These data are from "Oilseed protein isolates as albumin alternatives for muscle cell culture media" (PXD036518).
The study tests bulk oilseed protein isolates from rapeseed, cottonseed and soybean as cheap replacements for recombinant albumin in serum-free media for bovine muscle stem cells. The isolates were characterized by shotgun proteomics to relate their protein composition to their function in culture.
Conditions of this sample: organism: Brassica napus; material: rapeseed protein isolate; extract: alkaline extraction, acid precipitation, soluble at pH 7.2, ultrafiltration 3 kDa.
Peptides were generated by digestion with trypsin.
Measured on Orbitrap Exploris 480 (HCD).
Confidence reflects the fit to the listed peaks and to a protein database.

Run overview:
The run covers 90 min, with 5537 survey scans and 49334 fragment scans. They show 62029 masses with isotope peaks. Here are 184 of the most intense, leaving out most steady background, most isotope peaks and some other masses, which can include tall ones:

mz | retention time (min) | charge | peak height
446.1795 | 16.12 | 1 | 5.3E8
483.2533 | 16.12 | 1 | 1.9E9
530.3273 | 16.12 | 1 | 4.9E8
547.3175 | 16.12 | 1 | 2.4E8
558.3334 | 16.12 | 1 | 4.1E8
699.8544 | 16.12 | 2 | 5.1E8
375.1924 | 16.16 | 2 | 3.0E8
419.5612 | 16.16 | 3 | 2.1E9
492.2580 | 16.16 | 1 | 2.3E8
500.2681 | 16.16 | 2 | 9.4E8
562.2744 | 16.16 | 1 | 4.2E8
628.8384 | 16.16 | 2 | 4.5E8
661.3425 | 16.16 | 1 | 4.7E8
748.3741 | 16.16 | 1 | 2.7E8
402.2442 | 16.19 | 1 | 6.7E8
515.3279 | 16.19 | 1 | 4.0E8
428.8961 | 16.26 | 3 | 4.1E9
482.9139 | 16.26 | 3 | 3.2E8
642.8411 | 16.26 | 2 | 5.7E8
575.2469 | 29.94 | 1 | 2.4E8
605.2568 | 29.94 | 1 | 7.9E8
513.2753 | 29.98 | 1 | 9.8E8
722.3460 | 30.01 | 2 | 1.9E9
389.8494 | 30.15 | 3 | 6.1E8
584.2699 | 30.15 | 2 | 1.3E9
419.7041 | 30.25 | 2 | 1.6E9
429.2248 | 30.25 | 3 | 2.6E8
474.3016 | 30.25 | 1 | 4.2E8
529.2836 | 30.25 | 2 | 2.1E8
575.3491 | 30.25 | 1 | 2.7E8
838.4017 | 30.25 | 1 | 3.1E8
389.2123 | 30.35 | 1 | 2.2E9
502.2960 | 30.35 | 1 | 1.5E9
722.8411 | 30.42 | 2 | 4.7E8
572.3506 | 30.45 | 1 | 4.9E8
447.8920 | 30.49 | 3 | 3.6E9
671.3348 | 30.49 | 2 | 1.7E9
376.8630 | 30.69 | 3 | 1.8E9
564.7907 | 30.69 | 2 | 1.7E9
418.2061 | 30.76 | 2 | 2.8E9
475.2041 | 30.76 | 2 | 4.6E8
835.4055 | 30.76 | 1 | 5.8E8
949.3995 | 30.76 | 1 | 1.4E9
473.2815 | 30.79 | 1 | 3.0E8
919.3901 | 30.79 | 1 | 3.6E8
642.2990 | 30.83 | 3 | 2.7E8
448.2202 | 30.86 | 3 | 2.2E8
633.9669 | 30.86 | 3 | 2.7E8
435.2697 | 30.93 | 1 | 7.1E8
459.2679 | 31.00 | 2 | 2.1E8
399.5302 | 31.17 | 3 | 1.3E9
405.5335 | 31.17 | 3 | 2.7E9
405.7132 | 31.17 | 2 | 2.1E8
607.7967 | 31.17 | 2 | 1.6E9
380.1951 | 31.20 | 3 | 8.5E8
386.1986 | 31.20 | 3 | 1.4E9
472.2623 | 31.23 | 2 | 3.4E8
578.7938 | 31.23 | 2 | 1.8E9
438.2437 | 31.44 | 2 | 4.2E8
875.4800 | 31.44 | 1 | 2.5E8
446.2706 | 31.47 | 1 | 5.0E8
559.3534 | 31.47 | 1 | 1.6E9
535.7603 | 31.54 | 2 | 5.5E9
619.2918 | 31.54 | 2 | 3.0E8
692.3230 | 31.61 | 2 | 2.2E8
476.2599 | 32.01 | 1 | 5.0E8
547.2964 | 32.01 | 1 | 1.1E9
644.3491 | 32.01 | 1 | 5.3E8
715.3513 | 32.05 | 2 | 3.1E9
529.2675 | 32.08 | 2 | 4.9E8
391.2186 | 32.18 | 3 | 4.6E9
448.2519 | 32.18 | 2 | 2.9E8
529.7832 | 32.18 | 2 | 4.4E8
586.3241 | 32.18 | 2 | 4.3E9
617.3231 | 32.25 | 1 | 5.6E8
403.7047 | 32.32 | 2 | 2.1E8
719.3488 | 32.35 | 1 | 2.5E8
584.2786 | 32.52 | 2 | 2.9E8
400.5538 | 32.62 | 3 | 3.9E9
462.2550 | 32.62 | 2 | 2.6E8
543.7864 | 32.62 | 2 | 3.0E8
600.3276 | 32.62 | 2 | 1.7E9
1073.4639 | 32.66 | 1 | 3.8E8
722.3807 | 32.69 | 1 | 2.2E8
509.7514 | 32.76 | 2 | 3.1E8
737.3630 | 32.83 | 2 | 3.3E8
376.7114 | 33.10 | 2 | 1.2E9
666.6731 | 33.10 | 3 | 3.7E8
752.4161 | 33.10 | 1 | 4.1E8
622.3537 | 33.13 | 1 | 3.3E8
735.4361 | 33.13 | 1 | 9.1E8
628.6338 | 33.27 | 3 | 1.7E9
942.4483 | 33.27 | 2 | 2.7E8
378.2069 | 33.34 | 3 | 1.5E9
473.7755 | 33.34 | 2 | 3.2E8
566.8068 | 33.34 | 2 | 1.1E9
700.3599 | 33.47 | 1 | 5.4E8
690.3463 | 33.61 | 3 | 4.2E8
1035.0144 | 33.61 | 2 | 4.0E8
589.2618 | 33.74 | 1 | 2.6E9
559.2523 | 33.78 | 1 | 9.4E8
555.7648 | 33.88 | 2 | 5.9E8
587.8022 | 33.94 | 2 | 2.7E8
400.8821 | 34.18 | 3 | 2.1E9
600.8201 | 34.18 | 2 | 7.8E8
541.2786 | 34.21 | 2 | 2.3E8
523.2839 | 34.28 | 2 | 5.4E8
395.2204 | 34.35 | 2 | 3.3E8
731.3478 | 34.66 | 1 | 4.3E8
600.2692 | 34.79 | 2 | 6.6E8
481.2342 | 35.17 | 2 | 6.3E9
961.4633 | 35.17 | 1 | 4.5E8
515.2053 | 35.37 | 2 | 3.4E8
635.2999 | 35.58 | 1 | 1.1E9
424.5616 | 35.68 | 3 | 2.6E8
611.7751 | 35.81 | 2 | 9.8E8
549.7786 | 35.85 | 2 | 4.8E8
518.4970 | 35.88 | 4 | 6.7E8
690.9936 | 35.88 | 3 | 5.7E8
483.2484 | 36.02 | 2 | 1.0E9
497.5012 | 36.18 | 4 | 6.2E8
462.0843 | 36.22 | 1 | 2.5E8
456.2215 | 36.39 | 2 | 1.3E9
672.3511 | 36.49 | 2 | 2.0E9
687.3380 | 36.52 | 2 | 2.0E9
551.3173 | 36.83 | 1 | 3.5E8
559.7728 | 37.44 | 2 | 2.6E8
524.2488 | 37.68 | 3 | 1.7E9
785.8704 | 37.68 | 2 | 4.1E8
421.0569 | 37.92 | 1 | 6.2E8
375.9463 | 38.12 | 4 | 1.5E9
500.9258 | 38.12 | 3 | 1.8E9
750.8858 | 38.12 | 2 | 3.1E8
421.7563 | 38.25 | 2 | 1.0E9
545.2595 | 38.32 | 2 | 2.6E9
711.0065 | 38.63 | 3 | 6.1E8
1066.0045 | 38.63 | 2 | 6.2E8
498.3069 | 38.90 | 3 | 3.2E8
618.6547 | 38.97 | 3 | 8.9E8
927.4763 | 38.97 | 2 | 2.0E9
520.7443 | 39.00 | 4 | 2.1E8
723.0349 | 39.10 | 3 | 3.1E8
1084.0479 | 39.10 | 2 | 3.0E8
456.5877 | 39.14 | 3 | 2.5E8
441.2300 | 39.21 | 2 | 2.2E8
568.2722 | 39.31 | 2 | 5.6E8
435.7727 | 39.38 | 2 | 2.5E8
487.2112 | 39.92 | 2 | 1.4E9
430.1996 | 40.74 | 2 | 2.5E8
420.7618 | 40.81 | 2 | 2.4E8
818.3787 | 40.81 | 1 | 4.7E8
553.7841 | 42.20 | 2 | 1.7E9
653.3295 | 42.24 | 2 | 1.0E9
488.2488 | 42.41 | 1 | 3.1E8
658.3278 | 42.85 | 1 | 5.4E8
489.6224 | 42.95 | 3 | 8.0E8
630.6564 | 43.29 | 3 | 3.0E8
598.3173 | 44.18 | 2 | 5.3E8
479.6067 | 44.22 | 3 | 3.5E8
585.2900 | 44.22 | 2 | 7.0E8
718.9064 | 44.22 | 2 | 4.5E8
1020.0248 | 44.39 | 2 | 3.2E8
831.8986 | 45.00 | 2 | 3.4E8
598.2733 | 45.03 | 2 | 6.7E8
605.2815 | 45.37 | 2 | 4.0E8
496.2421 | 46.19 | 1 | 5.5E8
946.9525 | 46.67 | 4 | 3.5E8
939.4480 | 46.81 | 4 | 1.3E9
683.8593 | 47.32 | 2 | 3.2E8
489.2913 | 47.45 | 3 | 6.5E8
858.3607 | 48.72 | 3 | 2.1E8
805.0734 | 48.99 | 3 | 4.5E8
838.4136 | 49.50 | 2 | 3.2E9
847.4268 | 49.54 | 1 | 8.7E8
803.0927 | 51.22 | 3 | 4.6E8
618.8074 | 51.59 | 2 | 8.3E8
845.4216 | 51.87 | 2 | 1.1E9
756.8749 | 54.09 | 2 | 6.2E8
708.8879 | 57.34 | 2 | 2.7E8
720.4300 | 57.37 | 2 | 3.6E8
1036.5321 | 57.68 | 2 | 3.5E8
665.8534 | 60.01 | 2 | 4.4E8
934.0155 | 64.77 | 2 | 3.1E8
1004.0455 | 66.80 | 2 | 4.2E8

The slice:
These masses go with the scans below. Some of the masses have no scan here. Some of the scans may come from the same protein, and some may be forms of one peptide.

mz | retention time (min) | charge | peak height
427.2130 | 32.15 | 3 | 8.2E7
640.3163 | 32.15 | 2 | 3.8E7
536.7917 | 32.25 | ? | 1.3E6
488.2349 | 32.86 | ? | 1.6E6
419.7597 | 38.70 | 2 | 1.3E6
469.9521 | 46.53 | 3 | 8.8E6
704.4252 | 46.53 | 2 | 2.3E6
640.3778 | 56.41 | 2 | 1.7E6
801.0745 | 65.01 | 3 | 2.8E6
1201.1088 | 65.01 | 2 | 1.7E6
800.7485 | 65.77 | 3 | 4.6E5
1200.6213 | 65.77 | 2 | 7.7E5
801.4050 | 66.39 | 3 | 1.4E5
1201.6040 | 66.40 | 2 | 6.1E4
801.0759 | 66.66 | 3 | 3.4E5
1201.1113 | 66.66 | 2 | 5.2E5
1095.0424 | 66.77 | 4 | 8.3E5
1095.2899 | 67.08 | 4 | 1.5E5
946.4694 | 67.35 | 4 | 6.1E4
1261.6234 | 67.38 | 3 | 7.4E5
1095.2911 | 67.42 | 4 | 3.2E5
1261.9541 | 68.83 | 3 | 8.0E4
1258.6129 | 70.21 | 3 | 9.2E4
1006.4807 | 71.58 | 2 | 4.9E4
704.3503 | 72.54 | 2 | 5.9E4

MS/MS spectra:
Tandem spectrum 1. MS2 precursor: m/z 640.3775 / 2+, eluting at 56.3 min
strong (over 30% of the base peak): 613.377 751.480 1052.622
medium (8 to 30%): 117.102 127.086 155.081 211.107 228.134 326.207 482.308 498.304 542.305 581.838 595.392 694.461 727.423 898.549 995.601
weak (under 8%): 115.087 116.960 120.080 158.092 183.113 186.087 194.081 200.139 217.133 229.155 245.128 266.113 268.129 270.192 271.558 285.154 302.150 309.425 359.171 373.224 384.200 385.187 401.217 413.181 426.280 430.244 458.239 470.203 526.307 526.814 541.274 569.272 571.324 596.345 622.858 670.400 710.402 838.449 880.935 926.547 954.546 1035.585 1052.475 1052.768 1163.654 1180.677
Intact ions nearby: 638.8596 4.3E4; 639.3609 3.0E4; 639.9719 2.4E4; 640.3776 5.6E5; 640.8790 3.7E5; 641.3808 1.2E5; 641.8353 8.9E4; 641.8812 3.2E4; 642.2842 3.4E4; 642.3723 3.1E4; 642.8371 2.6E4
Peak assignments:
1052.622	y_10
751.480	y_7
595.392	y_5
898.549	y_8
228.134	b_2
995.601	y_9
326.207	y_3
482.308	y_4
155.081	internal GP
694.461	y_6
211.107	b_2-NH3
127.086	internal GP-CO
498.304	y_9²⁺
1163.654	y_11-NH3
285.154	b_3
217.133	internal PF-CO
120.080	immonium F
302.150	internal GPF
229.155	y_2
954.546	b_9
426.280	internal GVIR
359.171	internal GPFG
186.087	internal QG
200.139	a_2
569.272	b_6-NH3
245.128	internal PF
270.192	internal IR
526.814	y_10²⁺
670.400	internal PFGVIR
401.217	internal PFGV
1180.677	y_11
268.129	b_3-NH3
158.092	internal QG-CO
526.307	b_10²⁺
Call: VQGPFGVIRPPL
Chance of being right: 99%

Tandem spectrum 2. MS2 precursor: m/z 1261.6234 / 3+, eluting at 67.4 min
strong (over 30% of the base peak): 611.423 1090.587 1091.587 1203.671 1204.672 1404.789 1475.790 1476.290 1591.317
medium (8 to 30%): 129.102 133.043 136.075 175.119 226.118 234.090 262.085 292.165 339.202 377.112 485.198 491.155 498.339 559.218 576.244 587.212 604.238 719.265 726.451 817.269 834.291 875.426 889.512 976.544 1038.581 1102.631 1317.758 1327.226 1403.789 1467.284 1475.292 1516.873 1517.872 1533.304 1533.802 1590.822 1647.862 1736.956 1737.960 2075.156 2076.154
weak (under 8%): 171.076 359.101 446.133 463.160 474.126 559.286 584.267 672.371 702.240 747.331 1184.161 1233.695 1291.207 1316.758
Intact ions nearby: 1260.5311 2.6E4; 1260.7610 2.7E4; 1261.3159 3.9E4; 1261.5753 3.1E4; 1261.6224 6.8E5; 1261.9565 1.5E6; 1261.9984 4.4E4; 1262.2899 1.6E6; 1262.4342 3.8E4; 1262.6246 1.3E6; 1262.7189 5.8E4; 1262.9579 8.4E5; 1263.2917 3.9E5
Peak assignments:
611.423	y_5
1404.789	y_12 13C
1204.672	y_10 13C
1091.587	y_9 13C
1090.587	y_9
1203.671	y_10
498.339	y_4
604.238	b_5
1403.789	y_12
491.155	b_4
834.291	b_7
976.544	y_8
1737.960	y_15 13C
262.085	b_2
133.043	a_1
587.212	b_5-NH3
1517.872	y_13 13C
175.119	y_1
377.112	b_3
719.265	b_6
226.118	internal PQ
485.198	internal PSNAD
234.090	a_2
1317.758	y_11 13C
817.269	b_7-NH3
292.165	internal YK
726.451	y_6
889.512	y_7
576.244	a_5
136.075	immonium Y
1516.873	y_13
2075.156	y_18
1736.956	y_15
339.202	internal PQL
1475.292	y_26²⁺
584.267	internal PSNADV
1316.758	y_11
672.371	internal PQLGYI
359.101	b_3-H2O
474.126	b_4-NH3
559.286	internal PQLGY
463.160	a_4
702.240	b_6-NH3
Call: C[Carbamidomethyl]TDNLDDPSNADVYKPQLGYISILNSYDLPILR
Chance of being right: 99%

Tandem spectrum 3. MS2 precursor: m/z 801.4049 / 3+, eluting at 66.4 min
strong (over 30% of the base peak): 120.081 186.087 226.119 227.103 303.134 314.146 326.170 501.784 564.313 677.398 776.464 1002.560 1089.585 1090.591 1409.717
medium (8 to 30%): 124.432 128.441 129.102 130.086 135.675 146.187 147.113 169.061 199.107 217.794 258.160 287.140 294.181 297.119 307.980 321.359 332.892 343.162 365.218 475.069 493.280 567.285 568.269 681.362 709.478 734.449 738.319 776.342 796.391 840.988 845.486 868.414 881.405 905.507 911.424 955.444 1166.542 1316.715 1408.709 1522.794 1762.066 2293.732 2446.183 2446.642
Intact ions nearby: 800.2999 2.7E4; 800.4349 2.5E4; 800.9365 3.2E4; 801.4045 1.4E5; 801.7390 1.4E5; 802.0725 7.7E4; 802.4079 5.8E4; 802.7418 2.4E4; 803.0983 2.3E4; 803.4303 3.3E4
Peak assignments:
1002.560	y_9
120.081	immonium F
501.784	y_9²⁺
186.087	b_2
564.313	y_5
314.146	b_3
1090.591	y_10 13C
226.119	internal QP
1089.585	y_10
677.398	y_6
776.464	y_7
227.103	internal PE
326.170	internal PEV
905.507	y_8
365.218	y_3
169.061	b_2-NH3
1408.709	y_13
129.102	y_1-H2O
297.119	b_3-NH3
147.113	y_1
493.280	y_4
881.405	b_8
568.269	internal PQN[Deamidated]NI
1166.542	b_11
343.162	internal N[Deamidated]NI
130.086	y_1-NH3
294.181	y_2
199.107	internal PE-CO
Call: GQQPQN[Deamidated]NILN[Deamidated]GFSPEVLAQAFK
Chance of being right: 50%
Alternative assignments: GQQPQNN[Deamidated]ILN[Deamidated]GFSPEVLAQAFK, probability 35%; GQQPQ[Deamidated]NNILN[Deamidated]GFSPEVLAQAFK, probability 15%

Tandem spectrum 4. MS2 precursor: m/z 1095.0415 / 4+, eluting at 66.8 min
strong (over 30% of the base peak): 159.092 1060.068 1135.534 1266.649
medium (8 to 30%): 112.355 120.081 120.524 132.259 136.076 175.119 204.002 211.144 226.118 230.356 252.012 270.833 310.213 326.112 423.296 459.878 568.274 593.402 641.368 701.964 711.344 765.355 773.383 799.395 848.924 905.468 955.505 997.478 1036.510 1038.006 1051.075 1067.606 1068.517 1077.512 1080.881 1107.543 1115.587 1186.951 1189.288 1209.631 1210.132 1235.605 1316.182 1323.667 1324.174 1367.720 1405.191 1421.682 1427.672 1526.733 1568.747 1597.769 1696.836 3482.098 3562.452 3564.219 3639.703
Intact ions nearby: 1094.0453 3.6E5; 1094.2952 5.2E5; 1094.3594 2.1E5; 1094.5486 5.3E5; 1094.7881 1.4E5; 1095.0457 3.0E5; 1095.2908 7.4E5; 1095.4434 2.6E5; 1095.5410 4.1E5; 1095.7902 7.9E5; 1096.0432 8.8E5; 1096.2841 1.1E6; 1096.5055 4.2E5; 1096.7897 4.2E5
Peak assignments:
1060.068	y_19²⁺
159.092	immonium W
1266.649	y_23²⁺
1210.132	y_22²⁺ 13C
1324.174	y_24²⁺ 13C
1421.682	b_14
175.119	y_1
1235.605	b_13
1597.769	y_14
1115.587	y_20-NH3²⁺
905.468	y_16²⁺
1427.672	y_12
120.081	immonium F
1526.733	y_13
711.344	b_14²⁺
1051.075	y_19-H2O²⁺
310.213	internal PLV
1036.510	b_11
997.478	y_8
848.924	y_15²⁺
211.144	internal PL
1696.836	y_15
1107.543	b_12
1405.191	y_25²⁺
1209.631	y_22²⁺
1068.517	y_9
1568.747	b_15
765.355	b_8-H2O
593.402	internal PLVIVA
773.383	y_6
423.296	internal PLVI
799.395	y_14²⁺
1323.667	y_24²⁺
226.118	internal QP
136.076	immonium Y
Call: SGDTIATHPGVAQWFYNNGNQPLVIVAVMDLASHQNQLDR
Chance of being right: 90%

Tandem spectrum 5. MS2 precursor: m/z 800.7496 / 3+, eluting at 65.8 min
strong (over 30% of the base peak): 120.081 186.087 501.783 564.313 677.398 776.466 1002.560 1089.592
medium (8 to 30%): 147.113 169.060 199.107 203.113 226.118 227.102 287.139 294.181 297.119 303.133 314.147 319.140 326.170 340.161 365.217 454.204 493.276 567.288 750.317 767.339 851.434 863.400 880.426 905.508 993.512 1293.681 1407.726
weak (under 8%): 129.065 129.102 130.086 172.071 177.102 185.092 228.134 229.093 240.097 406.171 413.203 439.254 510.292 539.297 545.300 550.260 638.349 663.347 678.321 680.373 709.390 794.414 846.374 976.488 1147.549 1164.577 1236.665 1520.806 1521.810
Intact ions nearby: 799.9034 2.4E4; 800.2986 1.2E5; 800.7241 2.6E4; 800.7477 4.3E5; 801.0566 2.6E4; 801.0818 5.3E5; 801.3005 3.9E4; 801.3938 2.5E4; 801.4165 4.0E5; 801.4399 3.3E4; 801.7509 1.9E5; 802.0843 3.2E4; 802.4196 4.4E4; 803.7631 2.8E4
Peak assignments:
1002.560	y_9
120.081	immonium F
501.783	y_9²⁺
1089.592	y_10
186.087	b_2
776.466	y_7
677.398	y_6
564.313	y_5
227.102	internal PE
314.147	b_3
567.288	internal PQNNI
905.508	y_8
169.060	b_2-NH3
1407.726	y_13
880.426	b_8
493.276	y_4
454.204	internal PQNN
863.400	b_8-NH3
326.170	internal PEV
1293.681	y_12
297.119	b_3-NH3
365.217	y_3
294.181	y_2
226.118	internal QP
340.161	internal PQN
199.107	internal PE-CO
750.317	b_7-NH3
767.339	b_7
147.113	y_1
993.512	b_9
319.140	internal NGF
228.134	internal NI
1236.665	y_11
1164.577	b_11
439.254	internal PEVL
680.373	internal PQNNIL
172.071	internal NG
638.349	internal PEVLAQ
229.093	internal NN
1147.549	b_11-NH3
976.488	b_9-NH3
1521.810	y_14 13C
510.292	internal PEVLA
129.102	y_1-H2O
1520.806	y_14
185.092	internal SP
545.300	y_10²⁺
130.086	y_1-NH3
406.171	internal NGFS
413.203	internal SPEV
Call: GQQPQNNILNGFSPEVLAQAFK
Chance of being right: 99%

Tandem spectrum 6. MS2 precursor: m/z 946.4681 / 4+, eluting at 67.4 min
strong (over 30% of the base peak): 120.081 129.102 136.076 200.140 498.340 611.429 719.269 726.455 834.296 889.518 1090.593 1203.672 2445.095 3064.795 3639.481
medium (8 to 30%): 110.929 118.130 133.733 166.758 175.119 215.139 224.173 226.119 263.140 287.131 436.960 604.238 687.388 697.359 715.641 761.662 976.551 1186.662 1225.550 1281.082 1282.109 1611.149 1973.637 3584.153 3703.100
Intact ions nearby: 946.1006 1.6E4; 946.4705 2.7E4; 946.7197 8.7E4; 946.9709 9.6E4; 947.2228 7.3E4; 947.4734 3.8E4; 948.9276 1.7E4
The same neutral mass as scan 2, at another charge and at about the same time. Shared peaks include that scan's y_1, y_4, y_5, y_6, y_7, y_8, y_9 and y_10.
Peak assignments:
136.076	immonium Y
1090.593	y_9
498.340	y_4
889.518	y_7
1203.672	y_10
726.455	y_6
719.269	b_6
611.429	y_5
834.296	b_7
976.551	y_8
604.238	b_5
1225.550	b_22-NH3²⁺
226.119	internal PQ
263.140	internal VY
1186.662	y_10-NH3
175.119	y_1
Call: C[Carbamidomethyl]TDNLDDPSNADVYKPQLGYISILNSYDLPILR
Chance of being right: 90%

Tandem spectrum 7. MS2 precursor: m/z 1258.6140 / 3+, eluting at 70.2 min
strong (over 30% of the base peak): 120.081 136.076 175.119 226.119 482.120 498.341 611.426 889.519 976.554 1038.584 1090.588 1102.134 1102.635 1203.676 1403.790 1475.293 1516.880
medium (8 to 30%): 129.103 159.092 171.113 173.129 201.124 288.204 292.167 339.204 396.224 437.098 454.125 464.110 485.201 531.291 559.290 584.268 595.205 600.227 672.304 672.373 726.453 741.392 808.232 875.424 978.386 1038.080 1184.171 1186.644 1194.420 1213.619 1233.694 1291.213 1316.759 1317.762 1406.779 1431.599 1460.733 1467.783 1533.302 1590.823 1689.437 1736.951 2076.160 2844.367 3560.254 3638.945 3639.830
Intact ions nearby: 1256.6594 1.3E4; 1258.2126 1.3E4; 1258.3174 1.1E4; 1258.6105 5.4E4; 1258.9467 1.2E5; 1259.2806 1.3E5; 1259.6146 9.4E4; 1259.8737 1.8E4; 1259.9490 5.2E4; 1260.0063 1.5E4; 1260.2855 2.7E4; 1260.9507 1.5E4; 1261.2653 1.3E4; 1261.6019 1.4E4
Compared with scan 6, the neutral mass is about 9.02 Da lighter. The peaks in common include scan 6's y_1, y_4, y_5, y_6, y_7, y_8, y_9 and y_10. Moved by the same mass: that scan's b_5 to 595.205.
Peak assignments:
1090.588	y_9
498.341	y_4
1403.790	y_12
1203.676	y_10
611.426	y_5
482.120	b_4
1102.635	y_19²⁺ 13C
226.119	internal PQ
976.554	y_8
1102.134	y_19²⁺
1038.584	y_18²⁺ 13C
1475.293	y_26²⁺
136.076	immonium Y
1516.880	y_13
175.119	y_1
889.519	y_7
559.290	internal PQLGY
339.204	internal PQL
485.201	internal PSNAD
1736.951	y_15
726.453	y_6
1038.080	y_18²⁺
1317.762	y_11 13C
672.373	internal PQLGYI
595.205	b_5
1316.759	y_11
808.232	b_7-NH3
201.124	internal IS
396.224	internal PQLG
464.110	b_4-H2O
1194.420	b_11
288.204	y_2
454.125	a_4
173.129	internal IS-CO
1186.644	y_10-NH3
292.167	internal YK
584.268	internal PSNADV
171.113	internal LG
Call: C[Trioxidation]TDNLDDPSNADVYKPQLGYISILNSYDLPILR
Chance of being right: 85%

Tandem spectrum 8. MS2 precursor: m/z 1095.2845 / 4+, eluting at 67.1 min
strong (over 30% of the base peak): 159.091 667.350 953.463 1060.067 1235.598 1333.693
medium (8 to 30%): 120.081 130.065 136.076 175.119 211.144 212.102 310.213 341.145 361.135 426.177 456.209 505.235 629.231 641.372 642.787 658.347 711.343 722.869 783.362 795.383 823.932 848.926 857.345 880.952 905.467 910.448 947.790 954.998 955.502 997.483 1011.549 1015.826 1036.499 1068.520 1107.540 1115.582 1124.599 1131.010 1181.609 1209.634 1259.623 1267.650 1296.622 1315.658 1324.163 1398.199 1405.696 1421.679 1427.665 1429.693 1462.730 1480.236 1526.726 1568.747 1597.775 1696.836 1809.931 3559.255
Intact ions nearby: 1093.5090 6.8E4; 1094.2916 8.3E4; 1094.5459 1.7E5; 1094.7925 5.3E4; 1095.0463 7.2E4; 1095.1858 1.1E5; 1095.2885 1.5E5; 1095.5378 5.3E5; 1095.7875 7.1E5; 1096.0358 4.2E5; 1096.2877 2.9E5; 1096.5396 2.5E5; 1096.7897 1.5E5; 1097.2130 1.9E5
Against scan 4, this peptide measures about 0.97 Da heavier. The peaks in common include scan 4's y_12, y_13, y_14, y_15, y_15²⁺, y_16²⁺, y_19²⁺ and y_22²⁺. Moved by the same mass, divided by the ion's charge: scan 4's y_24²⁺ to 1324.163, y_25²⁺ to 1405.696.
Peak assignments:
159.091	immonium W
1060.067	y_19²⁺
1235.598	b_13
1427.665	y_12
1421.679	b_14
1209.634	y_22²⁺
1597.775	y_14
711.343	b_14²⁺
1296.622	y_11
1526.726	y_13
905.467	y_16²⁺
1568.747	b_15
1324.163	y_24²⁺
175.119	y_1
1181.609	y_10
997.483	y_8
1405.696	y_25²⁺
120.081	immonium F
1809.931	y_16
1315.658	y_24-NH3²⁺
955.502	y_17²⁺ 13C
136.076	immonium Y
1696.836	y_15
310.213	internal PLV
1068.520	y_9
848.926	y_15²⁺
361.135	b_4
783.362	b_8
1115.582	y_20-NH3²⁺
910.448	y_7
1036.499	b_11
211.144	internal PL
954.998	y_17²⁺
1107.540	b_12
1011.549	y_18²⁺
456.209	b_5-H2O
Call: SGDTIATHPGVAQWFYNN[Deamidated]GNQPLVIVAVMDLASHQNQLDR
Chance of being right: 80%
Alternative assignments: SGDTIATHPGVAQWFYN[Deamidated]NGNQPLVIVAVMDLASHQNQLDR, probability 15%

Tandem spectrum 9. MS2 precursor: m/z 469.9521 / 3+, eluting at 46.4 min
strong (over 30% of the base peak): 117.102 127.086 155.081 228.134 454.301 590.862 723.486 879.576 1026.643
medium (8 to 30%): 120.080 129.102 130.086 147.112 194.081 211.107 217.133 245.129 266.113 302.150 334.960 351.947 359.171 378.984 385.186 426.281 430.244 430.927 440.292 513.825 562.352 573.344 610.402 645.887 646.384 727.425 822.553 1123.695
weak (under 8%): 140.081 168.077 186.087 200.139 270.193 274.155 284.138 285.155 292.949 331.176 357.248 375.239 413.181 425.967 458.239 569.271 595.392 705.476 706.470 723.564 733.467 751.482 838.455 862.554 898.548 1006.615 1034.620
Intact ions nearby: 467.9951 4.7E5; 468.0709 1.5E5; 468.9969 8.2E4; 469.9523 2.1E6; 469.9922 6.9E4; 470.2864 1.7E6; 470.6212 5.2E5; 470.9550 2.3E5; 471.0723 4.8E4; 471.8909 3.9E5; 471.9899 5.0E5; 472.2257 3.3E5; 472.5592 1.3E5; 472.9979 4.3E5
Compared with scan 1, this peptide measures about 128.09 Da heavier. Shared peaks include that scan's b_2 and b_3. Shifted by that mass: scan 1's y_2 to 357.248 (y_3 here), y_3 to 454.301 (y_4 here), y_4 to 610.402 (y_5 here), y_5 to 723.486 (y_6 here), y_6 to 822.553 (y_7 here).
Peak assignments:
879.576	y_8
723.486	y_6
155.081	internal GP
1026.643	y_9
127.086	internal GP-CO
590.862	y_11²⁺
454.301	y_4
228.134	b_2
610.402	y_5
562.352	y_10²⁺
822.553	y_7
120.080	immonium F
646.384	y_12-NH3²⁺
211.107	b_2-NH3
147.112	y_1
217.133	internal PF-CO
440.292	y_8²⁺
130.086	y_1-NH3
129.102	y_1-H2O
302.150	internal GPF
359.171	internal GPFG
513.825	y_9²⁺
426.281	internal GVIR
1123.695	y_10
245.129	internal PF
186.087	internal QG
285.155	b_3
200.139	a_2
375.239	y_10³⁺
569.271	b_6-NH3
270.193	internal IR
862.554	y_8-NH3
357.248	y_3
Call: VQGPFGVIRPPLK
Chance of being right: 99%

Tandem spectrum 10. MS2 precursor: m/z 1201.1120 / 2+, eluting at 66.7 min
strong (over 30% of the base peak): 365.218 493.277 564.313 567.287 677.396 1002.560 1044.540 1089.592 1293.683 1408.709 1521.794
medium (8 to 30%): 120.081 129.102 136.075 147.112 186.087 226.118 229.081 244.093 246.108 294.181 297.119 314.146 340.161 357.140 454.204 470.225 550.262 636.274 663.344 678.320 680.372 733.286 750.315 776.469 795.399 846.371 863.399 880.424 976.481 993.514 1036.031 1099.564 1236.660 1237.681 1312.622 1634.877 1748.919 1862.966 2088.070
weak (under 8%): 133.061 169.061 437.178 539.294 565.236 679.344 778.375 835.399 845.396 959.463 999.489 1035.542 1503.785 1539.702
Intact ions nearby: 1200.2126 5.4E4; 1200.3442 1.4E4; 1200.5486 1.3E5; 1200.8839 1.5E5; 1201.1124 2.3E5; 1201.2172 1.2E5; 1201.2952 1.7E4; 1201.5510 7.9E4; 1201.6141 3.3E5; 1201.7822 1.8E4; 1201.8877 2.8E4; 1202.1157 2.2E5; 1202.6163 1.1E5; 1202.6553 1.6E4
Relative to scan 5, this peptide measures about 0.98 Da heavier. Recurring here: scan 5's y_4, y_5, y_6, y_7, y_9, y_10, y_11 and y_12. Moved by the same mass: that scan's y_13 to 1408.709, y_14 to 1521.794.
Peak assignments:
1521.794	y_14
1408.709	y_13
1293.683	y_12
1002.560	y_9
1089.592	y_10
1044.540	y_19²⁺
564.313	y_5
567.287	internal PQNNI
677.396	y_6
493.277	y_4
365.218	y_3
863.399	b_8-NH3
226.118	internal QP
186.087	b_2
340.161	internal PQN
750.315	b_7-NH3
454.204	internal PQNN
1634.877	y_15
314.146	b_3
129.102	y_1-H2O
294.181	y_2
880.424	b_8
1748.919	y_16
1036.031	y_19-NH3²⁺
1236.660	y_11
776.469	y_7
1862.966	y_17
147.112	y_1
120.081	immonium F
680.372	internal PQNNIL
297.119	b_3-NH3
993.514	b_9
1099.564	y_20-H2O²⁺
2088.070	y_19
976.481	b_9-NH3
636.274	b_6-NH3
1312.622	b_12
169.061	b_2-NH3
1035.542	y_19-H2O²⁺
1503.785	y_14-H2O
Call: GQQPQNNILN[Deamidated]GFSPEVLAQAFK
Chance of being right: 99%

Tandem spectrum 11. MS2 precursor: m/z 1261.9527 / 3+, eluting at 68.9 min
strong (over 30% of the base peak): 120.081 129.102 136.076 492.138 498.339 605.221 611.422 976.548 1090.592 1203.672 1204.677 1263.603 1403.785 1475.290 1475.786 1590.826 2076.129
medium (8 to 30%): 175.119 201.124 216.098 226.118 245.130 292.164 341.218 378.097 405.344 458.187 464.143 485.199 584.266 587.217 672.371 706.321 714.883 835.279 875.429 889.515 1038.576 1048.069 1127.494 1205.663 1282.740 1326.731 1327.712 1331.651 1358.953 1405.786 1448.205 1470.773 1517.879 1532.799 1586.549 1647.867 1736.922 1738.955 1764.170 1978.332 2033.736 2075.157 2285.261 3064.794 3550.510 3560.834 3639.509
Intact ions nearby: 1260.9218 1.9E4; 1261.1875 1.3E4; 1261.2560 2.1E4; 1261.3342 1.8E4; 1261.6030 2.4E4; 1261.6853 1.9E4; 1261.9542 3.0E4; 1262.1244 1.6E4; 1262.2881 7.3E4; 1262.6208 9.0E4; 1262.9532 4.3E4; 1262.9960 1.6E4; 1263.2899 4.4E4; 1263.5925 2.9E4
Against scan 2, the neutral mass is about 0.99 Da heavier. The peaks in common include scan 2's y_5, y_7, y_8, y_9, y_10, y_12, y_18 and y_26²⁺. Shifted by that mass: that scan's b_4 to 492.138, b_5 to 605.221, b_7 to 835.279.
Peak assignments:
1475.786	y_26²⁺ 13C
498.339	y_4
1090.592	y_9
611.422	y_5
1204.677	y_10 13C
1203.672	y_10
136.076	immonium Y
1403.785	y_12
605.221	b_5
1475.290	y_26²⁺
976.548	y_8
492.138	b_4
175.119	y_1
485.199	internal PSNAD
835.279	b_7
672.371	internal PQLGYI
889.515	y_7
587.217	b_5-H2O
1532.799	y_27²⁺
2075.157	y_18
341.218	internal ILN
464.143	a_4
584.266	internal PSNADV
Call: C[Carbamidomethyl]TDN[Deamidated]LDDPSNADVYKPQLGYISILNSYDLPILR
Chance of being right: 60%

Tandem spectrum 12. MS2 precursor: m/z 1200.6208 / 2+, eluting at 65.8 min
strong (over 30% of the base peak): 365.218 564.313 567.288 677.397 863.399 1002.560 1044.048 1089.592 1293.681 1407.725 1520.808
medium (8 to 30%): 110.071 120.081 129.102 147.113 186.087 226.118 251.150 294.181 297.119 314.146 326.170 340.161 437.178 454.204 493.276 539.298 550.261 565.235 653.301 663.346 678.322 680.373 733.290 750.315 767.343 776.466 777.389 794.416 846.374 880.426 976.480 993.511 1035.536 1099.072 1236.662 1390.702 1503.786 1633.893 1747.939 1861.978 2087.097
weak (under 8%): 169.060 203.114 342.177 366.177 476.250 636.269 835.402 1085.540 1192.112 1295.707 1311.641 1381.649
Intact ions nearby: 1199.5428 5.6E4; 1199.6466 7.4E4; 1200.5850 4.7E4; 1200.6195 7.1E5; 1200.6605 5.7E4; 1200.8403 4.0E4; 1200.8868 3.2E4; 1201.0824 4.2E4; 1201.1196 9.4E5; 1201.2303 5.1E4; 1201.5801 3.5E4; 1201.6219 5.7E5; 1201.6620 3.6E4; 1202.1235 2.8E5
Same neutral mass as scan 5, in a different charge state and at about the same time. The peaks in common include scan 5's y_6, y_7, y_9, y_10, y_11, y_12, y_13 and y_14.
Peak assignments:
1520.808	y_14
1002.560	y_9
1407.725	y_13
1293.681	y_12
1089.592	y_10
1044.048	y_19²⁺
564.313	y_5
567.288	internal PQNNI
677.397	y_6
365.218	y_3
863.399	b_8-NH3
454.204	internal PQNN
750.315	b_7-NH3
314.146	b_3
186.087	b_2
493.276	y_4
340.161	internal PQN
226.118	internal QP
1633.893	y_15
294.181	y_2
1035.536	y_19-NH3²⁺
1236.662	y_11
880.426	b_8
680.373	internal PQNNIL
776.466	y_7
1747.939	y_16
1099.072	y_20-H2O²⁺
147.113	y_1
1861.978	y_17
1503.786	y_14-NH3
976.480	b_9-NH3
2087.097	y_19
993.511	b_9
120.081	immonium F
1390.702	y_13-NH3
129.102	y_1-H2O
297.119	b_3-NH3
767.343	b_7
653.301	b_6
326.170	internal PEV
169.060	b_2-NH3
476.250	y_4-NH3
636.269	b_6-NH3
342.177	internal NNI
1192.112	precursor-NH3²⁺
1311.641	b_12
1381.649	b_13-NH3
Call: GQQPQNNILNGFSPEVLAQAFK
Chance of being right: 99%

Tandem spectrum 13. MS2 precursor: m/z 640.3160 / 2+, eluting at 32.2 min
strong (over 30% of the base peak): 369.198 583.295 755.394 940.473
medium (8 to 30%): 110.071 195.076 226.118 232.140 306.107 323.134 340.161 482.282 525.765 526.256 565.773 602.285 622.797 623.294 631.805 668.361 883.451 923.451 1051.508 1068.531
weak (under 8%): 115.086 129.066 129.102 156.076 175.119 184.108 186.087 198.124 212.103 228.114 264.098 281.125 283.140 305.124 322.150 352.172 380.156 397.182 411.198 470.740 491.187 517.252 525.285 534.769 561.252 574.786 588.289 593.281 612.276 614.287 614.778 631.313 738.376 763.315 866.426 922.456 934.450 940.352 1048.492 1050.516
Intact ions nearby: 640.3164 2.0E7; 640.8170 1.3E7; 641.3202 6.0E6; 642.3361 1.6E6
Peak assignments:
940.473	y_8
583.295	y_10²⁺
369.198	y_3
755.394	y_6
232.140	y_2
1068.531	y_9
482.282	y_4
883.451	y_7
526.256	y_9-NH3²⁺
631.805	precursor-NH3²⁺
323.134	b_3-NH3
340.161	b_3
668.361	y_5
1051.508	y_9-NH3
226.118	internal PQ
525.765	y_9-H2O²⁺
110.071	immonium H
923.451	y_8-NH3
195.076	b_2-NH3
212.103	b_2
175.119	y_1
184.108	a_2
631.313	precursor-H2O²⁺
322.150	b_3-H2O
198.124	internal PQ-CO
411.198	internal PQGQ
574.786	y_10-NH3²⁺
283.140	internal PQG
186.087	internal QG
380.156	b_4-NH3
397.182	b_4
866.426	y_7-NH3
922.456	y_8-H2O
470.740	y_8²⁺
612.276	b_6
1050.516	y_9-H2O
352.172	y_3-NH3
534.769	y_9²⁺
1048.492	b_9
Call: NPQGQSWLHGR
Chance of being right: 99%

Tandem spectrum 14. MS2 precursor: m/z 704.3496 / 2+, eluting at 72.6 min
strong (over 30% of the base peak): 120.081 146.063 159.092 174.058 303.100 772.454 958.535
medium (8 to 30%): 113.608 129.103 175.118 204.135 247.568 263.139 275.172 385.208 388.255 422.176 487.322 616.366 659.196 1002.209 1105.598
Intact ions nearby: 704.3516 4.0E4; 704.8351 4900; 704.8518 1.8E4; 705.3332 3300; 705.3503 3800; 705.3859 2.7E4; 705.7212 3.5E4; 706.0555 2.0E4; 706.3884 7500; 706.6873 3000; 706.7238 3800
Peak assignments:
303.100	b_2
772.454	y_8
174.058	b_1
120.081	immonium F
958.535	y_9
146.063	a_1
159.092	immonium W
275.172	y_3
616.366	y_6
204.135	y_2
388.255	y_4
385.208	internal GVEV
129.103	y_1-H2O
1105.598	y_10
487.322	y_5
422.176	a_3
Call: [Acetyl]-MEFWGVEVLAGK
Chance of being right: 99%

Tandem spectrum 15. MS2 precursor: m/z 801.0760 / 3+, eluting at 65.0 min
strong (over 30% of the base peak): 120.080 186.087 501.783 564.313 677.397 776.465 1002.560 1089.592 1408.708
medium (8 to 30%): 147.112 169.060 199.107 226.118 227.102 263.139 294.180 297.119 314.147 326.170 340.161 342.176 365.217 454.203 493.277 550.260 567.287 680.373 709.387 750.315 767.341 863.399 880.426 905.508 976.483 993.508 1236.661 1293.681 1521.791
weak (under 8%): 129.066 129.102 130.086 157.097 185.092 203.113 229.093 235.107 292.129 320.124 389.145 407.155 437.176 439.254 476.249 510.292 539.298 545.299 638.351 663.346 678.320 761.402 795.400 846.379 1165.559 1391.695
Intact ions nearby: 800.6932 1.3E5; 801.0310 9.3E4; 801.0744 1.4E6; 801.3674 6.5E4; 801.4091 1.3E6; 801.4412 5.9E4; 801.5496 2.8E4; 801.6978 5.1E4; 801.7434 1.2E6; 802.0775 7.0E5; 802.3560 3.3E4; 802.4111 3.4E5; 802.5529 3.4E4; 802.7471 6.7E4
Same neutral mass as scan 10, in a different charge state, but 2 min earlier. The peaks in common include that scan's y_6, y_7, y_9, y_10, y_11, y_12, y_13 and y_14.
Peak assignments:
1002.560	y_9
120.080	immonium F
501.783	y_9²⁺
186.087	b_2
677.397	y_6
1408.708	y_13
776.465	y_7
564.313	y_5
1089.592	y_10
227.102	internal PE
314.147	b_3
567.287	internal PQNNI
905.508	y_8
863.399	b_8-NH3
880.426	b_8
454.203	internal PQNN
750.315	b_7-NH3
326.170	internal PEV
169.060	b_2-NH3
493.277	y_4
767.341	b_7
1521.791	y_14
340.161	internal PQN
297.119	b_3-NH3
294.180	y_2
199.107	internal PE-CO
226.118	internal QP
365.217	y_3
147.112	y_1
1293.681	y_12
976.483	b_9-NH3
993.508	b_9
680.373	internal PQNNIL
1236.661	y_11
342.176	internal NNI
407.155	internal N[Deamidated]GFS
229.093	internal NN
638.351	internal PEVLAQ
292.129	internal GFS
320.124	internal N[Deamidated]GF
185.092	internal SP
545.299	y_10²⁺
157.097	internal SP-CO
439.254	internal PEVL
1165.559	b_11
130.086	y_1-NH3
129.102	y_1-H2O
235.107	internal FS
761.402	y_14²⁺
476.249	y_4-NH3
510.292	internal PEVLA
795.400	precursor-NH3³⁺
Call: GQQPQNNILN[Deamidated]GFSPEVLAQAFK
Chance of being right: 99%

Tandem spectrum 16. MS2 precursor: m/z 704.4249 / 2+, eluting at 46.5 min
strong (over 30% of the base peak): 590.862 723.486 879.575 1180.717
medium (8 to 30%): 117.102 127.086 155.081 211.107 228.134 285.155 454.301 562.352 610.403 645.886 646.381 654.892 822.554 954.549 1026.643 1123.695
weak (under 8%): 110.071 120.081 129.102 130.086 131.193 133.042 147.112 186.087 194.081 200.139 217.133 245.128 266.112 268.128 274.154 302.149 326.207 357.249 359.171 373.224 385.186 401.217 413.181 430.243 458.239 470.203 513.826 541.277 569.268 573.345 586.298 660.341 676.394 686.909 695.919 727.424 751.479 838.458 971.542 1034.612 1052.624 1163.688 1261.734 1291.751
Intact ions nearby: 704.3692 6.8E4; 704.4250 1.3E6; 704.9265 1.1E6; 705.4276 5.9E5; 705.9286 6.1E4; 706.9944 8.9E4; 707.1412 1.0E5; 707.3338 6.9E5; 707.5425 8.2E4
Same neutral mass as scan 9, at another charge and at about the same time. Shared peaks include that scan's y_6, y_7, y_8, y_9, y_9²⁺, y_10, y_10²⁺ and y_11²⁺.
Peak assignments:
1180.717	y_11
879.575	y_8
590.862	y_11²⁺
723.486	y_6
228.134	b_2
1123.695	y_10
562.352	y_10²⁺
454.301	y_4
1026.643	y_9
610.403	y_5
646.381	y_12-NH3²⁺
822.554	y_7
211.107	b_2-NH3
155.081	internal GP
285.155	b_3
954.549	b_9
127.086	internal GP-CO
654.892	y_12²⁺
147.112	y_1
120.081	immonium F
217.133	internal PF-CO
302.149	internal GPF
1291.751	y_12-NH3
129.102	y_1-H2O
130.086	y_1-NH3
186.087	internal QG
245.128	internal PF
200.139	a_2
513.826	y_9²⁺
359.171	internal GPFG
1163.688	y_11-NH3
401.217	internal PFGV
1261.734	b_12
569.268	b_6-NH3
357.249	y_3
586.298	b_6
695.919	precursor-NH3²⁺
268.128	b_3-NH3
Call: VQGPFGVIRPPLK
Chance of being right: 99%

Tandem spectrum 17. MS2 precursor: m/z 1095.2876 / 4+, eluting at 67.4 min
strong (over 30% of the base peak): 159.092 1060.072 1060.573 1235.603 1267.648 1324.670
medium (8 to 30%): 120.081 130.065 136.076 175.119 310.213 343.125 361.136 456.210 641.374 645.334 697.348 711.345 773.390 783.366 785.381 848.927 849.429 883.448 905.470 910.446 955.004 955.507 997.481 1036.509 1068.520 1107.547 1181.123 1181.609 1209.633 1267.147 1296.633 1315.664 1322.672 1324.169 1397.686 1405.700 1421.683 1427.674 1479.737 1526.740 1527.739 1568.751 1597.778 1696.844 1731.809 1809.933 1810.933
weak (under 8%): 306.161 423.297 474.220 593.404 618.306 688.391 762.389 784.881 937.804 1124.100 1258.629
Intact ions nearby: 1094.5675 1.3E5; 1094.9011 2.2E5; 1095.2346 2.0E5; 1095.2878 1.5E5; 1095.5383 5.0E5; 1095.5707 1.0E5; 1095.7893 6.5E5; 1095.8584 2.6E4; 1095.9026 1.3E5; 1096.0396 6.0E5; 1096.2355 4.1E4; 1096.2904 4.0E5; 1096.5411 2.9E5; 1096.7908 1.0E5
Compared with scan 4, this peptide measures about 0.98 Da heavier. The peaks in common include that scan's y_12, y_13, y_14, y_15, y_15²⁺, y_16²⁺, y_19²⁺ and y_22²⁺. Shifted by that mass, divided by the ion's charge: scan 4's y_23²⁺ to 1267.147, y_24²⁺ to 1324.169, y_25²⁺ to 1405.700.
Peak assignments:
1060.573	y_19²⁺ 13C
1060.072	y_19²⁺
159.092	immonium W
1235.603	b_13
1324.670	y_24²⁺ 13C
1267.648	y_23²⁺ 13C
1181.609	y_10
120.081	immonium F
1209.633	y_22²⁺
1427.674	y_12
997.481	y_8
1324.169	y_24²⁺
905.470	y_16²⁺
1597.778	y_14
1421.683	b_14
1568.751	b_15
136.076	immonium Y
1405.700	y_25²⁺
1068.520	y_9
1267.147	y_23²⁺
711.345	b_14²⁺
361.136	b_4
1296.633	y_11
1696.844	y_15
1810.933	y_16 13C
175.119	y_1
955.507	y_17²⁺ 13C
1107.547	b_12
783.366	b_8
1036.509	b_11
343.125	b_4-H2O
849.429	y_15²⁺ 13C
310.213	internal PLV
1527.739	y_13 13C
1526.740	y_13
456.210	b_5-H2O
785.381	b_15²⁺ 13C
1809.933	y_16
1731.809	b_16
955.004	y_17²⁺
848.927	y_15²⁺
1181.123	y_21²⁺
773.390	y_6
910.446	y_7
1315.664	y_24-NH3²⁺
645.334	y_5
423.297	internal PLVI
784.881	b_15²⁺
474.220	b_5
1124.100	y_20²⁺
1258.629	y_23-NH3²⁺
593.404	internal PLVIVA
618.306	b_13²⁺
Call: SGDTIATHPGVAQWFYNN[Deamidated]GNQPLVIVAVMDLASHQNQLDR
Chance of being right: 95%

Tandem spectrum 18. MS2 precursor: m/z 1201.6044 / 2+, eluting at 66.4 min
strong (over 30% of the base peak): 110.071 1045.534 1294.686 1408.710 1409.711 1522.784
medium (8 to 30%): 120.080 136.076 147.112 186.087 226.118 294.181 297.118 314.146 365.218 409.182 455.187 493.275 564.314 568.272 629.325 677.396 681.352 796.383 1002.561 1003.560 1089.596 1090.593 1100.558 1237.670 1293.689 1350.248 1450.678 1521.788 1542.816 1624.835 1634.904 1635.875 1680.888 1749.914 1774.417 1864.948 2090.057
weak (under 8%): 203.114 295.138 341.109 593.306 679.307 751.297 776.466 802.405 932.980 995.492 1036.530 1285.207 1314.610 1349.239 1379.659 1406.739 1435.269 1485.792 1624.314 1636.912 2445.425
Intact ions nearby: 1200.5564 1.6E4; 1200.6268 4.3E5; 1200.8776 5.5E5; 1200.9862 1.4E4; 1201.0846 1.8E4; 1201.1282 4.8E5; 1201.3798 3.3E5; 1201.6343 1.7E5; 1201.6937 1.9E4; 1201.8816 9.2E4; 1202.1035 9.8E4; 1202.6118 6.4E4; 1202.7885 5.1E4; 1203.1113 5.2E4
Against scan 10, this peptide measures about 0.98 Da heavier. Shared peaks include scan 10's y_5, y_6, y_7, y_9, y_10, y_12, y_13 and y_14. Shifted by that mass: scan 10's y_16 to 1749.914.
Peak assignments:
1294.686	y_12 13C
1408.710	y_13
1522.784	y_14 13C
1003.560	y_9 13C
1002.561	y_9
1293.689	y_12
186.087	b_2
564.314	y_5
314.146	b_3
677.396	y_6
568.272	internal PQNN[Deamidated]I
493.275	y_4
1521.788	y_14
1100.558	y_20-NH3²⁺
294.181	y_2
1089.596	y_10
455.187	internal PQNN[Deamidated]
1749.914	y_16
681.352	internal PQNN[Deamidated]IL
365.218	y_3
297.118	b_3-NH3
147.112	y_1
120.080	immonium F
776.466	y_7
751.297	b_7-NH3
1036.530	y_19-NH3²⁺
Call: GQQPQNN[Deamidated]ILN[Deamidated]GFSPEVLAQAFK
Chance of being right: 80%
Alternative assignments: GQQPQN[Deamidated]NILN[Deamidated]GFSPEVLAQAFK, probability 10%

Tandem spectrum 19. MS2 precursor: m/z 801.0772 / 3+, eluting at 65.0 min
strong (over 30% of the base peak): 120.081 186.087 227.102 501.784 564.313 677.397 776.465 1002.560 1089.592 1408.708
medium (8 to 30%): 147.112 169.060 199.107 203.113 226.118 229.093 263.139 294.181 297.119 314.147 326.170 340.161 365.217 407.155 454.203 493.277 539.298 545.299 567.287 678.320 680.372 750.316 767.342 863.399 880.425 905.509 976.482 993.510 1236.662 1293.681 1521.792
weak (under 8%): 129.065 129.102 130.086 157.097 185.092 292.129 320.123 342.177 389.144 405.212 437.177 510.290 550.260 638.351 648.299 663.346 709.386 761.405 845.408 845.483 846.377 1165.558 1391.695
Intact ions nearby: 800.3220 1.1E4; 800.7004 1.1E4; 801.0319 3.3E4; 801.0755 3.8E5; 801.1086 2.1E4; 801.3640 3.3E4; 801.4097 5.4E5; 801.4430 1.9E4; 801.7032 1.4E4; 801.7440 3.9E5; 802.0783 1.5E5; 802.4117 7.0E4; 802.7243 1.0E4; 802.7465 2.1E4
Same neutral mass as scan 10, at another charge, but 2 min earlier. Shared peaks include that scan's y_6, y_7, y_9, y_10, y_11, y_12, y_13 and y_14.
Peak assignments:
1002.560	y_9
120.081	immonium F
501.784	y_9²⁺
186.087	b_2
677.397	y_6
1408.708	y_13
776.465	y_7
227.102	internal PE
1089.592	y_10
564.313	y_5
314.147	b_3
567.287	internal PQNNI
454.203	internal PQNN
905.509	y_8
880.425	b_8
863.399	b_8-NH3
493.277	y_4
326.170	internal PEV
767.342	b_7
169.060	b_2-NH3
1521.792	y_14
226.118	internal QP
750.316	b_7-NH3
340.161	internal PQN
365.217	y_3
297.119	b_3-NH3
199.107	internal PE-CO
294.181	y_2
1293.681	y_12
147.112	y_1
993.510	b_9
1236.662	y_11
407.155	internal N[Deamidated]GFS
680.372	internal PQNNIL
976.482	b_9-NH3
229.093	internal NN
545.299	y_10²⁺
292.129	internal GFS
342.177	internal NNI
1165.558	b_11
129.102	y_1-H2O
130.086	y_1-NH3
320.123	internal N[Deamidated]GF
638.351	internal PEVLAQ
761.405	y_14²⁺
185.092	internal SP
510.290	internal PEVLA
157.097	internal SP-CO
Call: GQQPQNNILN[Deamidated]GFSPEVLAQAFK
Chance of being right: 99%

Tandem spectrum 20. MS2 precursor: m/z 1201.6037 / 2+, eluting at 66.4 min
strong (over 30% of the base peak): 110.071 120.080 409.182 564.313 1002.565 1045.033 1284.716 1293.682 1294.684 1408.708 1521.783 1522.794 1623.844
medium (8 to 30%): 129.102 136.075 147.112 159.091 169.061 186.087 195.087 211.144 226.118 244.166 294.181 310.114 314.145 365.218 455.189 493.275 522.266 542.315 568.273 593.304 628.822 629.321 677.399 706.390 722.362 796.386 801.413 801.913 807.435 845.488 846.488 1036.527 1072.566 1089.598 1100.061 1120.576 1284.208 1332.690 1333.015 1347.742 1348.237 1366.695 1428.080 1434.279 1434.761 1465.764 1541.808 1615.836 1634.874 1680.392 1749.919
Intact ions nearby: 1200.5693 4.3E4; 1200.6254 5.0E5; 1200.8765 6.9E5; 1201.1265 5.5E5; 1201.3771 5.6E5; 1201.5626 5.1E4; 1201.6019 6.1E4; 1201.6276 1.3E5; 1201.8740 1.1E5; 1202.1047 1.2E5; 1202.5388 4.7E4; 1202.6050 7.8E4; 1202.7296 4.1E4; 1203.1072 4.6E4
Compared with scan 19, this peptide measures about 0.98 Da heavier. Recurring here: that scan's y_4, y_5, y_6, y_9, y_10, y_12, y_13 and y_14.
Peak assignments:
1045.033	y_19²⁺
1408.708	y_13
1294.684	y_12 13C
1293.682	y_12
1522.794	y_14 13C
1521.783	y_14
120.080	immonium F
1002.565	y_9
564.313	y_5
1089.598	y_10
677.399	y_6
186.087	b_2
314.145	b_3
493.275	y_4
129.102	y_1-H2O
568.273	internal PQNN[Deamidated]I
1036.527	y_19-NH3²⁺
365.218	y_3
294.181	y_2
147.112	y_1
455.189	internal PQNN[Deamidated]
1072.566	y_10-NH3
1634.874	y_15
1100.061	y_20-H2O²⁺
169.061	b_2-NH3
Call: GQQPQNN[Deamidated]ILN[Deamidated]GFSPEVLAQAFK
Chance of being right: 70%
Alternative assignments: GQQPQN[Deamidated]NILN[Deamidated]GFSPEVLAQAFK, probability 20%; GQQPQ[Deamidated]NNILN[Deamidated]GFSPEVLAQAFK, probability 5%

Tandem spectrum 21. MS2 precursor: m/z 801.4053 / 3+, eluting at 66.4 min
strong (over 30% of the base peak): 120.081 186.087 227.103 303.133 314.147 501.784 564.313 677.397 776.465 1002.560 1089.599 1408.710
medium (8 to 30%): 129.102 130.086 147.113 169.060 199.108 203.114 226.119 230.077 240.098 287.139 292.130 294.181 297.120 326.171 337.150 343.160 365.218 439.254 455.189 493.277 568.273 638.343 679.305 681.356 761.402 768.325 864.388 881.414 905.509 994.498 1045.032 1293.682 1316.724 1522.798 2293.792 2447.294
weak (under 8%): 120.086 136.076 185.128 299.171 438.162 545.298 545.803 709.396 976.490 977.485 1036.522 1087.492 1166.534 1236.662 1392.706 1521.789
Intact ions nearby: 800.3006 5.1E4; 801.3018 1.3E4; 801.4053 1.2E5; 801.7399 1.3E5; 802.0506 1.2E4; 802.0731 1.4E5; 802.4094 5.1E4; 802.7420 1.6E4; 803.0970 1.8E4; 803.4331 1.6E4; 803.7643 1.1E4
Relative to scan 19, this peptide measures about 0.98 Da heavier. The peaks in common include scan 19's y_9²⁺, y_10, y_10²⁺, y_11, y_12, y_13, y_14 and y_14²⁺. Moved by the same mass: that scan's b_7 to 768.325, b_8 to 881.414, b_9 to 994.498, b_11 to 1166.534.
Peak assignments:
1002.560	y_9
120.081	immonium F
501.784	y_9²⁺
1408.710	y_13
314.147	b_3
776.465	y_7
186.087	b_2
564.313	y_5
677.397	y_6
1089.599	y_10
227.103	internal PE
169.060	b_2-NH3
568.273	internal PQN[Deamidated]NI
455.189	internal PQN[Deamidated]N
905.509	y_8
881.414	b_8
326.171	internal PEV
294.181	y_2
226.119	internal QP
297.120	b_3-NH3
493.277	y_4
230.077	internal N[Deamidated]N
864.388	b_8-NH3
199.108	internal PE-CO
439.254	internal PEVL
365.218	y_3
343.160	internal N[Deamidated]NI
129.102	y_1-H2O
1522.798	y_14 13C
761.402	y_14²⁺
1045.032	y_19²⁺
147.113	y_1
638.343	y_12-H2O²⁺
292.130	internal GFS
130.086	y_1-NH3
1293.682	y_12
681.356	internal PQN[Deamidated]NIL
994.498	b_9
768.325	b_7
185.128	internal LA
977.485	b_9-H2O 13C
1166.534	b_11
1236.662	y_11
1521.789	y_14
545.803	y_10²⁺ 13C
976.490	b_9-H2O
545.298	y_10²⁺
1036.522	y_19-NH3²⁺
Call: GQQPQN[Deamidated]NILN[Deamidated]GFSPEVLAQAFK
Chance of being right: 55%
Alternative assignments: GQQPQNN[Deamidated]ILN[Deamidated]GFSPEVLAQAFK, probability 20%; GQQPQ[Deamidated]NNILN[Deamidated]GFSPEVLAQAFK, probability 20%

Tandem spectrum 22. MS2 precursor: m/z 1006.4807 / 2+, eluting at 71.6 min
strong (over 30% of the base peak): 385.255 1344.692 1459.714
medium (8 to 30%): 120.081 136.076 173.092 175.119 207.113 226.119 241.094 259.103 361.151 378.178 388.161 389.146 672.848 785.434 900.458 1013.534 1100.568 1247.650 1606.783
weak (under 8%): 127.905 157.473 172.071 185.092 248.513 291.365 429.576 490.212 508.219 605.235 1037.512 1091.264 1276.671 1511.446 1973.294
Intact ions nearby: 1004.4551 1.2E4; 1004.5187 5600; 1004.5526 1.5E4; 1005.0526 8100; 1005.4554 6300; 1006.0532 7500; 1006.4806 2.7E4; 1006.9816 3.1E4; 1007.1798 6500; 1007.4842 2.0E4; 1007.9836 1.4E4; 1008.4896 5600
Peak assignments:
1344.692	y_11
385.255	y_3
1459.714	y_12
1100.568	y_9
120.081	immonium F
1606.783	y_13
785.434	y_6
388.161	b_4-H2O
900.458	y_7
175.119	y_1
1013.534	y_8
259.103	b_3
241.094	b_3-H2O
389.146	b_4-NH3
1247.650	y_10
672.848	y_11²⁺
172.071	b_2
Call: GNSFFDPFSLDVWDPLR
Chance of being right: 99%

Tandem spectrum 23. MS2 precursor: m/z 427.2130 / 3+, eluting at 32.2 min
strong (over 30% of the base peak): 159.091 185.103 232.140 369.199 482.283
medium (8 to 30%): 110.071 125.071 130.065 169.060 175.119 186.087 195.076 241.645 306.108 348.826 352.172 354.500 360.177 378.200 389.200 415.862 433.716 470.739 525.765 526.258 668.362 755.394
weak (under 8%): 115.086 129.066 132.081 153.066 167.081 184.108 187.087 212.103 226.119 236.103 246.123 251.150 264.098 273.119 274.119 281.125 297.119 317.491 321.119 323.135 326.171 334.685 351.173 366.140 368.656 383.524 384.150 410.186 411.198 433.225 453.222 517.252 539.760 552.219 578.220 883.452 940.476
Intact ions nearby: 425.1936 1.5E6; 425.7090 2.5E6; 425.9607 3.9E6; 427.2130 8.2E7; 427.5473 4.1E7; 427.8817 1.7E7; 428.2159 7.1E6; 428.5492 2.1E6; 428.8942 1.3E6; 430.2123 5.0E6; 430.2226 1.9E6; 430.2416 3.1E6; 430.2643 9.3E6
Same neutral mass as scan 13, at another charge and at about the same time. Shared peaks include that scan's y_2, y_3, y_4, y_5, y_6, y_7, y_8 and y_8²⁺.
Peak assignments:
369.199	y_3
482.283	y_4
159.091	immonium W
232.140	y_2
185.103	y_3²⁺
755.394	y_6
110.071	immonium H
668.362	y_5
526.258	y_9-NH3²⁺
241.645	y_4²⁺
195.076	b_2-NH3
175.119	y_1
186.087	internal QG
470.739	y_8²⁺
525.765	y_9-H2O²⁺
433.716	y_7-NH3²⁺
378.200	y_6²⁺
389.200	y_10³⁺
352.172	y_3-NH3
226.119	internal PQ
184.108	a_2
940.476	y_8
334.685	y_5²⁺
326.171	y_5-NH3²⁺
323.135	b_3-NH3
274.119	internal SW
411.198	internal PQGQ
883.452	y_7
246.123	internal SW-CO
251.150	internal LH
273.119	internal GQS
433.225	y_7-H2O²⁺
212.103	b_2
Call: NPQGQSWLHGR
Chance of being right: 99%

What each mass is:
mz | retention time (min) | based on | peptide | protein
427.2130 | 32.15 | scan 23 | NPQGQSWLHGR | BnC2
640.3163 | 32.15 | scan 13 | NPQGQSWLHGR | BnC2
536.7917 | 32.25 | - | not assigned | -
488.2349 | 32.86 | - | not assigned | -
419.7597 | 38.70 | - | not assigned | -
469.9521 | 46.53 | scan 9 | VQGPFGVIRPPLK | BnC2
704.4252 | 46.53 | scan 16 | VQGPFGVIRPPLK | BnC2
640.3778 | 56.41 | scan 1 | VQGPFGVIRPPL | BnC2
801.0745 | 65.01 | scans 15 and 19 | GQQPQNNILN[Deamidated]GFSPEVLAQAFK | BnC2
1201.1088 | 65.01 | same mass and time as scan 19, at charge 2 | GQQPQNNILN[Deamidated]GFSPEVLAQAFK | BnC2
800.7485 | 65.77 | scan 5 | GQQPQNNILNGFSPEVLAQAFK | BnC2
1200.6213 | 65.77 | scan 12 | GQQPQNNILNGFSPEVLAQAFK | BnC2
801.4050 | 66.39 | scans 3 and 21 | GQQPQN[Deamidated]NILN[Deamidated]GFSPEVLAQAFK (site uncertain) | BnC2
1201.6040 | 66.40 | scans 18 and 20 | GQQPQNN[Deamidated]ILN[Deamidated]GFSPEVLAQAFK (site uncertain) | BnC2
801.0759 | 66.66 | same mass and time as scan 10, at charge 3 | GQQPQNNILN[Deamidated]GFSPEVLAQAFK | BnC2
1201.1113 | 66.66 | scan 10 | GQQPQNNILN[Deamidated]GFSPEVLAQAFK | BnC2
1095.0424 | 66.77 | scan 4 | SGDTIATHPGVAQWFYNNGNQPLVIVAVMDLASHQNQLDR | BnC2
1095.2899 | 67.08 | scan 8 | SGDTIATHPGVAQWFYNN[Deamidated]GNQPLVIVAVMDLASHQNQLDR (site uncertain) | BnC2
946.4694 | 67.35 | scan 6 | C[Carbamidomethyl]TDNLDDPSNADVYKPQLGYISILNSYDLPILR | BnC2
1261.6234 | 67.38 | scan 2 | C[Carbamidomethyl]TDNLDDPSNADVYKPQLGYISILNSYDLPILR | BnC2
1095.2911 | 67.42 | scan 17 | SGDTIATHPGVAQWFYNN[Deamidated]GNQPLVIVAVMDLASHQNQLDR | BnC2
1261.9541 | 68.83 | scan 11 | C[Carbamidomethyl]TDN[Deamidated]LDDPSNADVYKPQLGYISILNSYDLPILR (uncertain) | BnC2, if the peptide is right
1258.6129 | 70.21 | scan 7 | C[Trioxidation]TDNLDDPSNADVYKPQLGYISILNSYDLPILR | BnC2
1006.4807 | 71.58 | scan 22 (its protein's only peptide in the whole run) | GNSFFDPFSLDVWDPLR | hypothetical protein (A0A078IQJ7) (rests on one peptide)
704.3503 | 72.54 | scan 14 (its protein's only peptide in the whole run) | [Acetyl]-MEFWGVEVLAGK | hypothetical protein (A0A816I1K5) (rests on one peptide)

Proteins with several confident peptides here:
- Scans 1, 2, 3, 4, 5, 6, 7, 8, 9, 10, 12, 13, 15, 16, 17, 18, 19, 20, 21 and 23: 6 peptides of Cruciferin BnC2 (BnC2, P33524). These scans cover residues 180-219, 230-262, 284-296 and 317-349 of its 496 residues. Scan 11 may belong here too.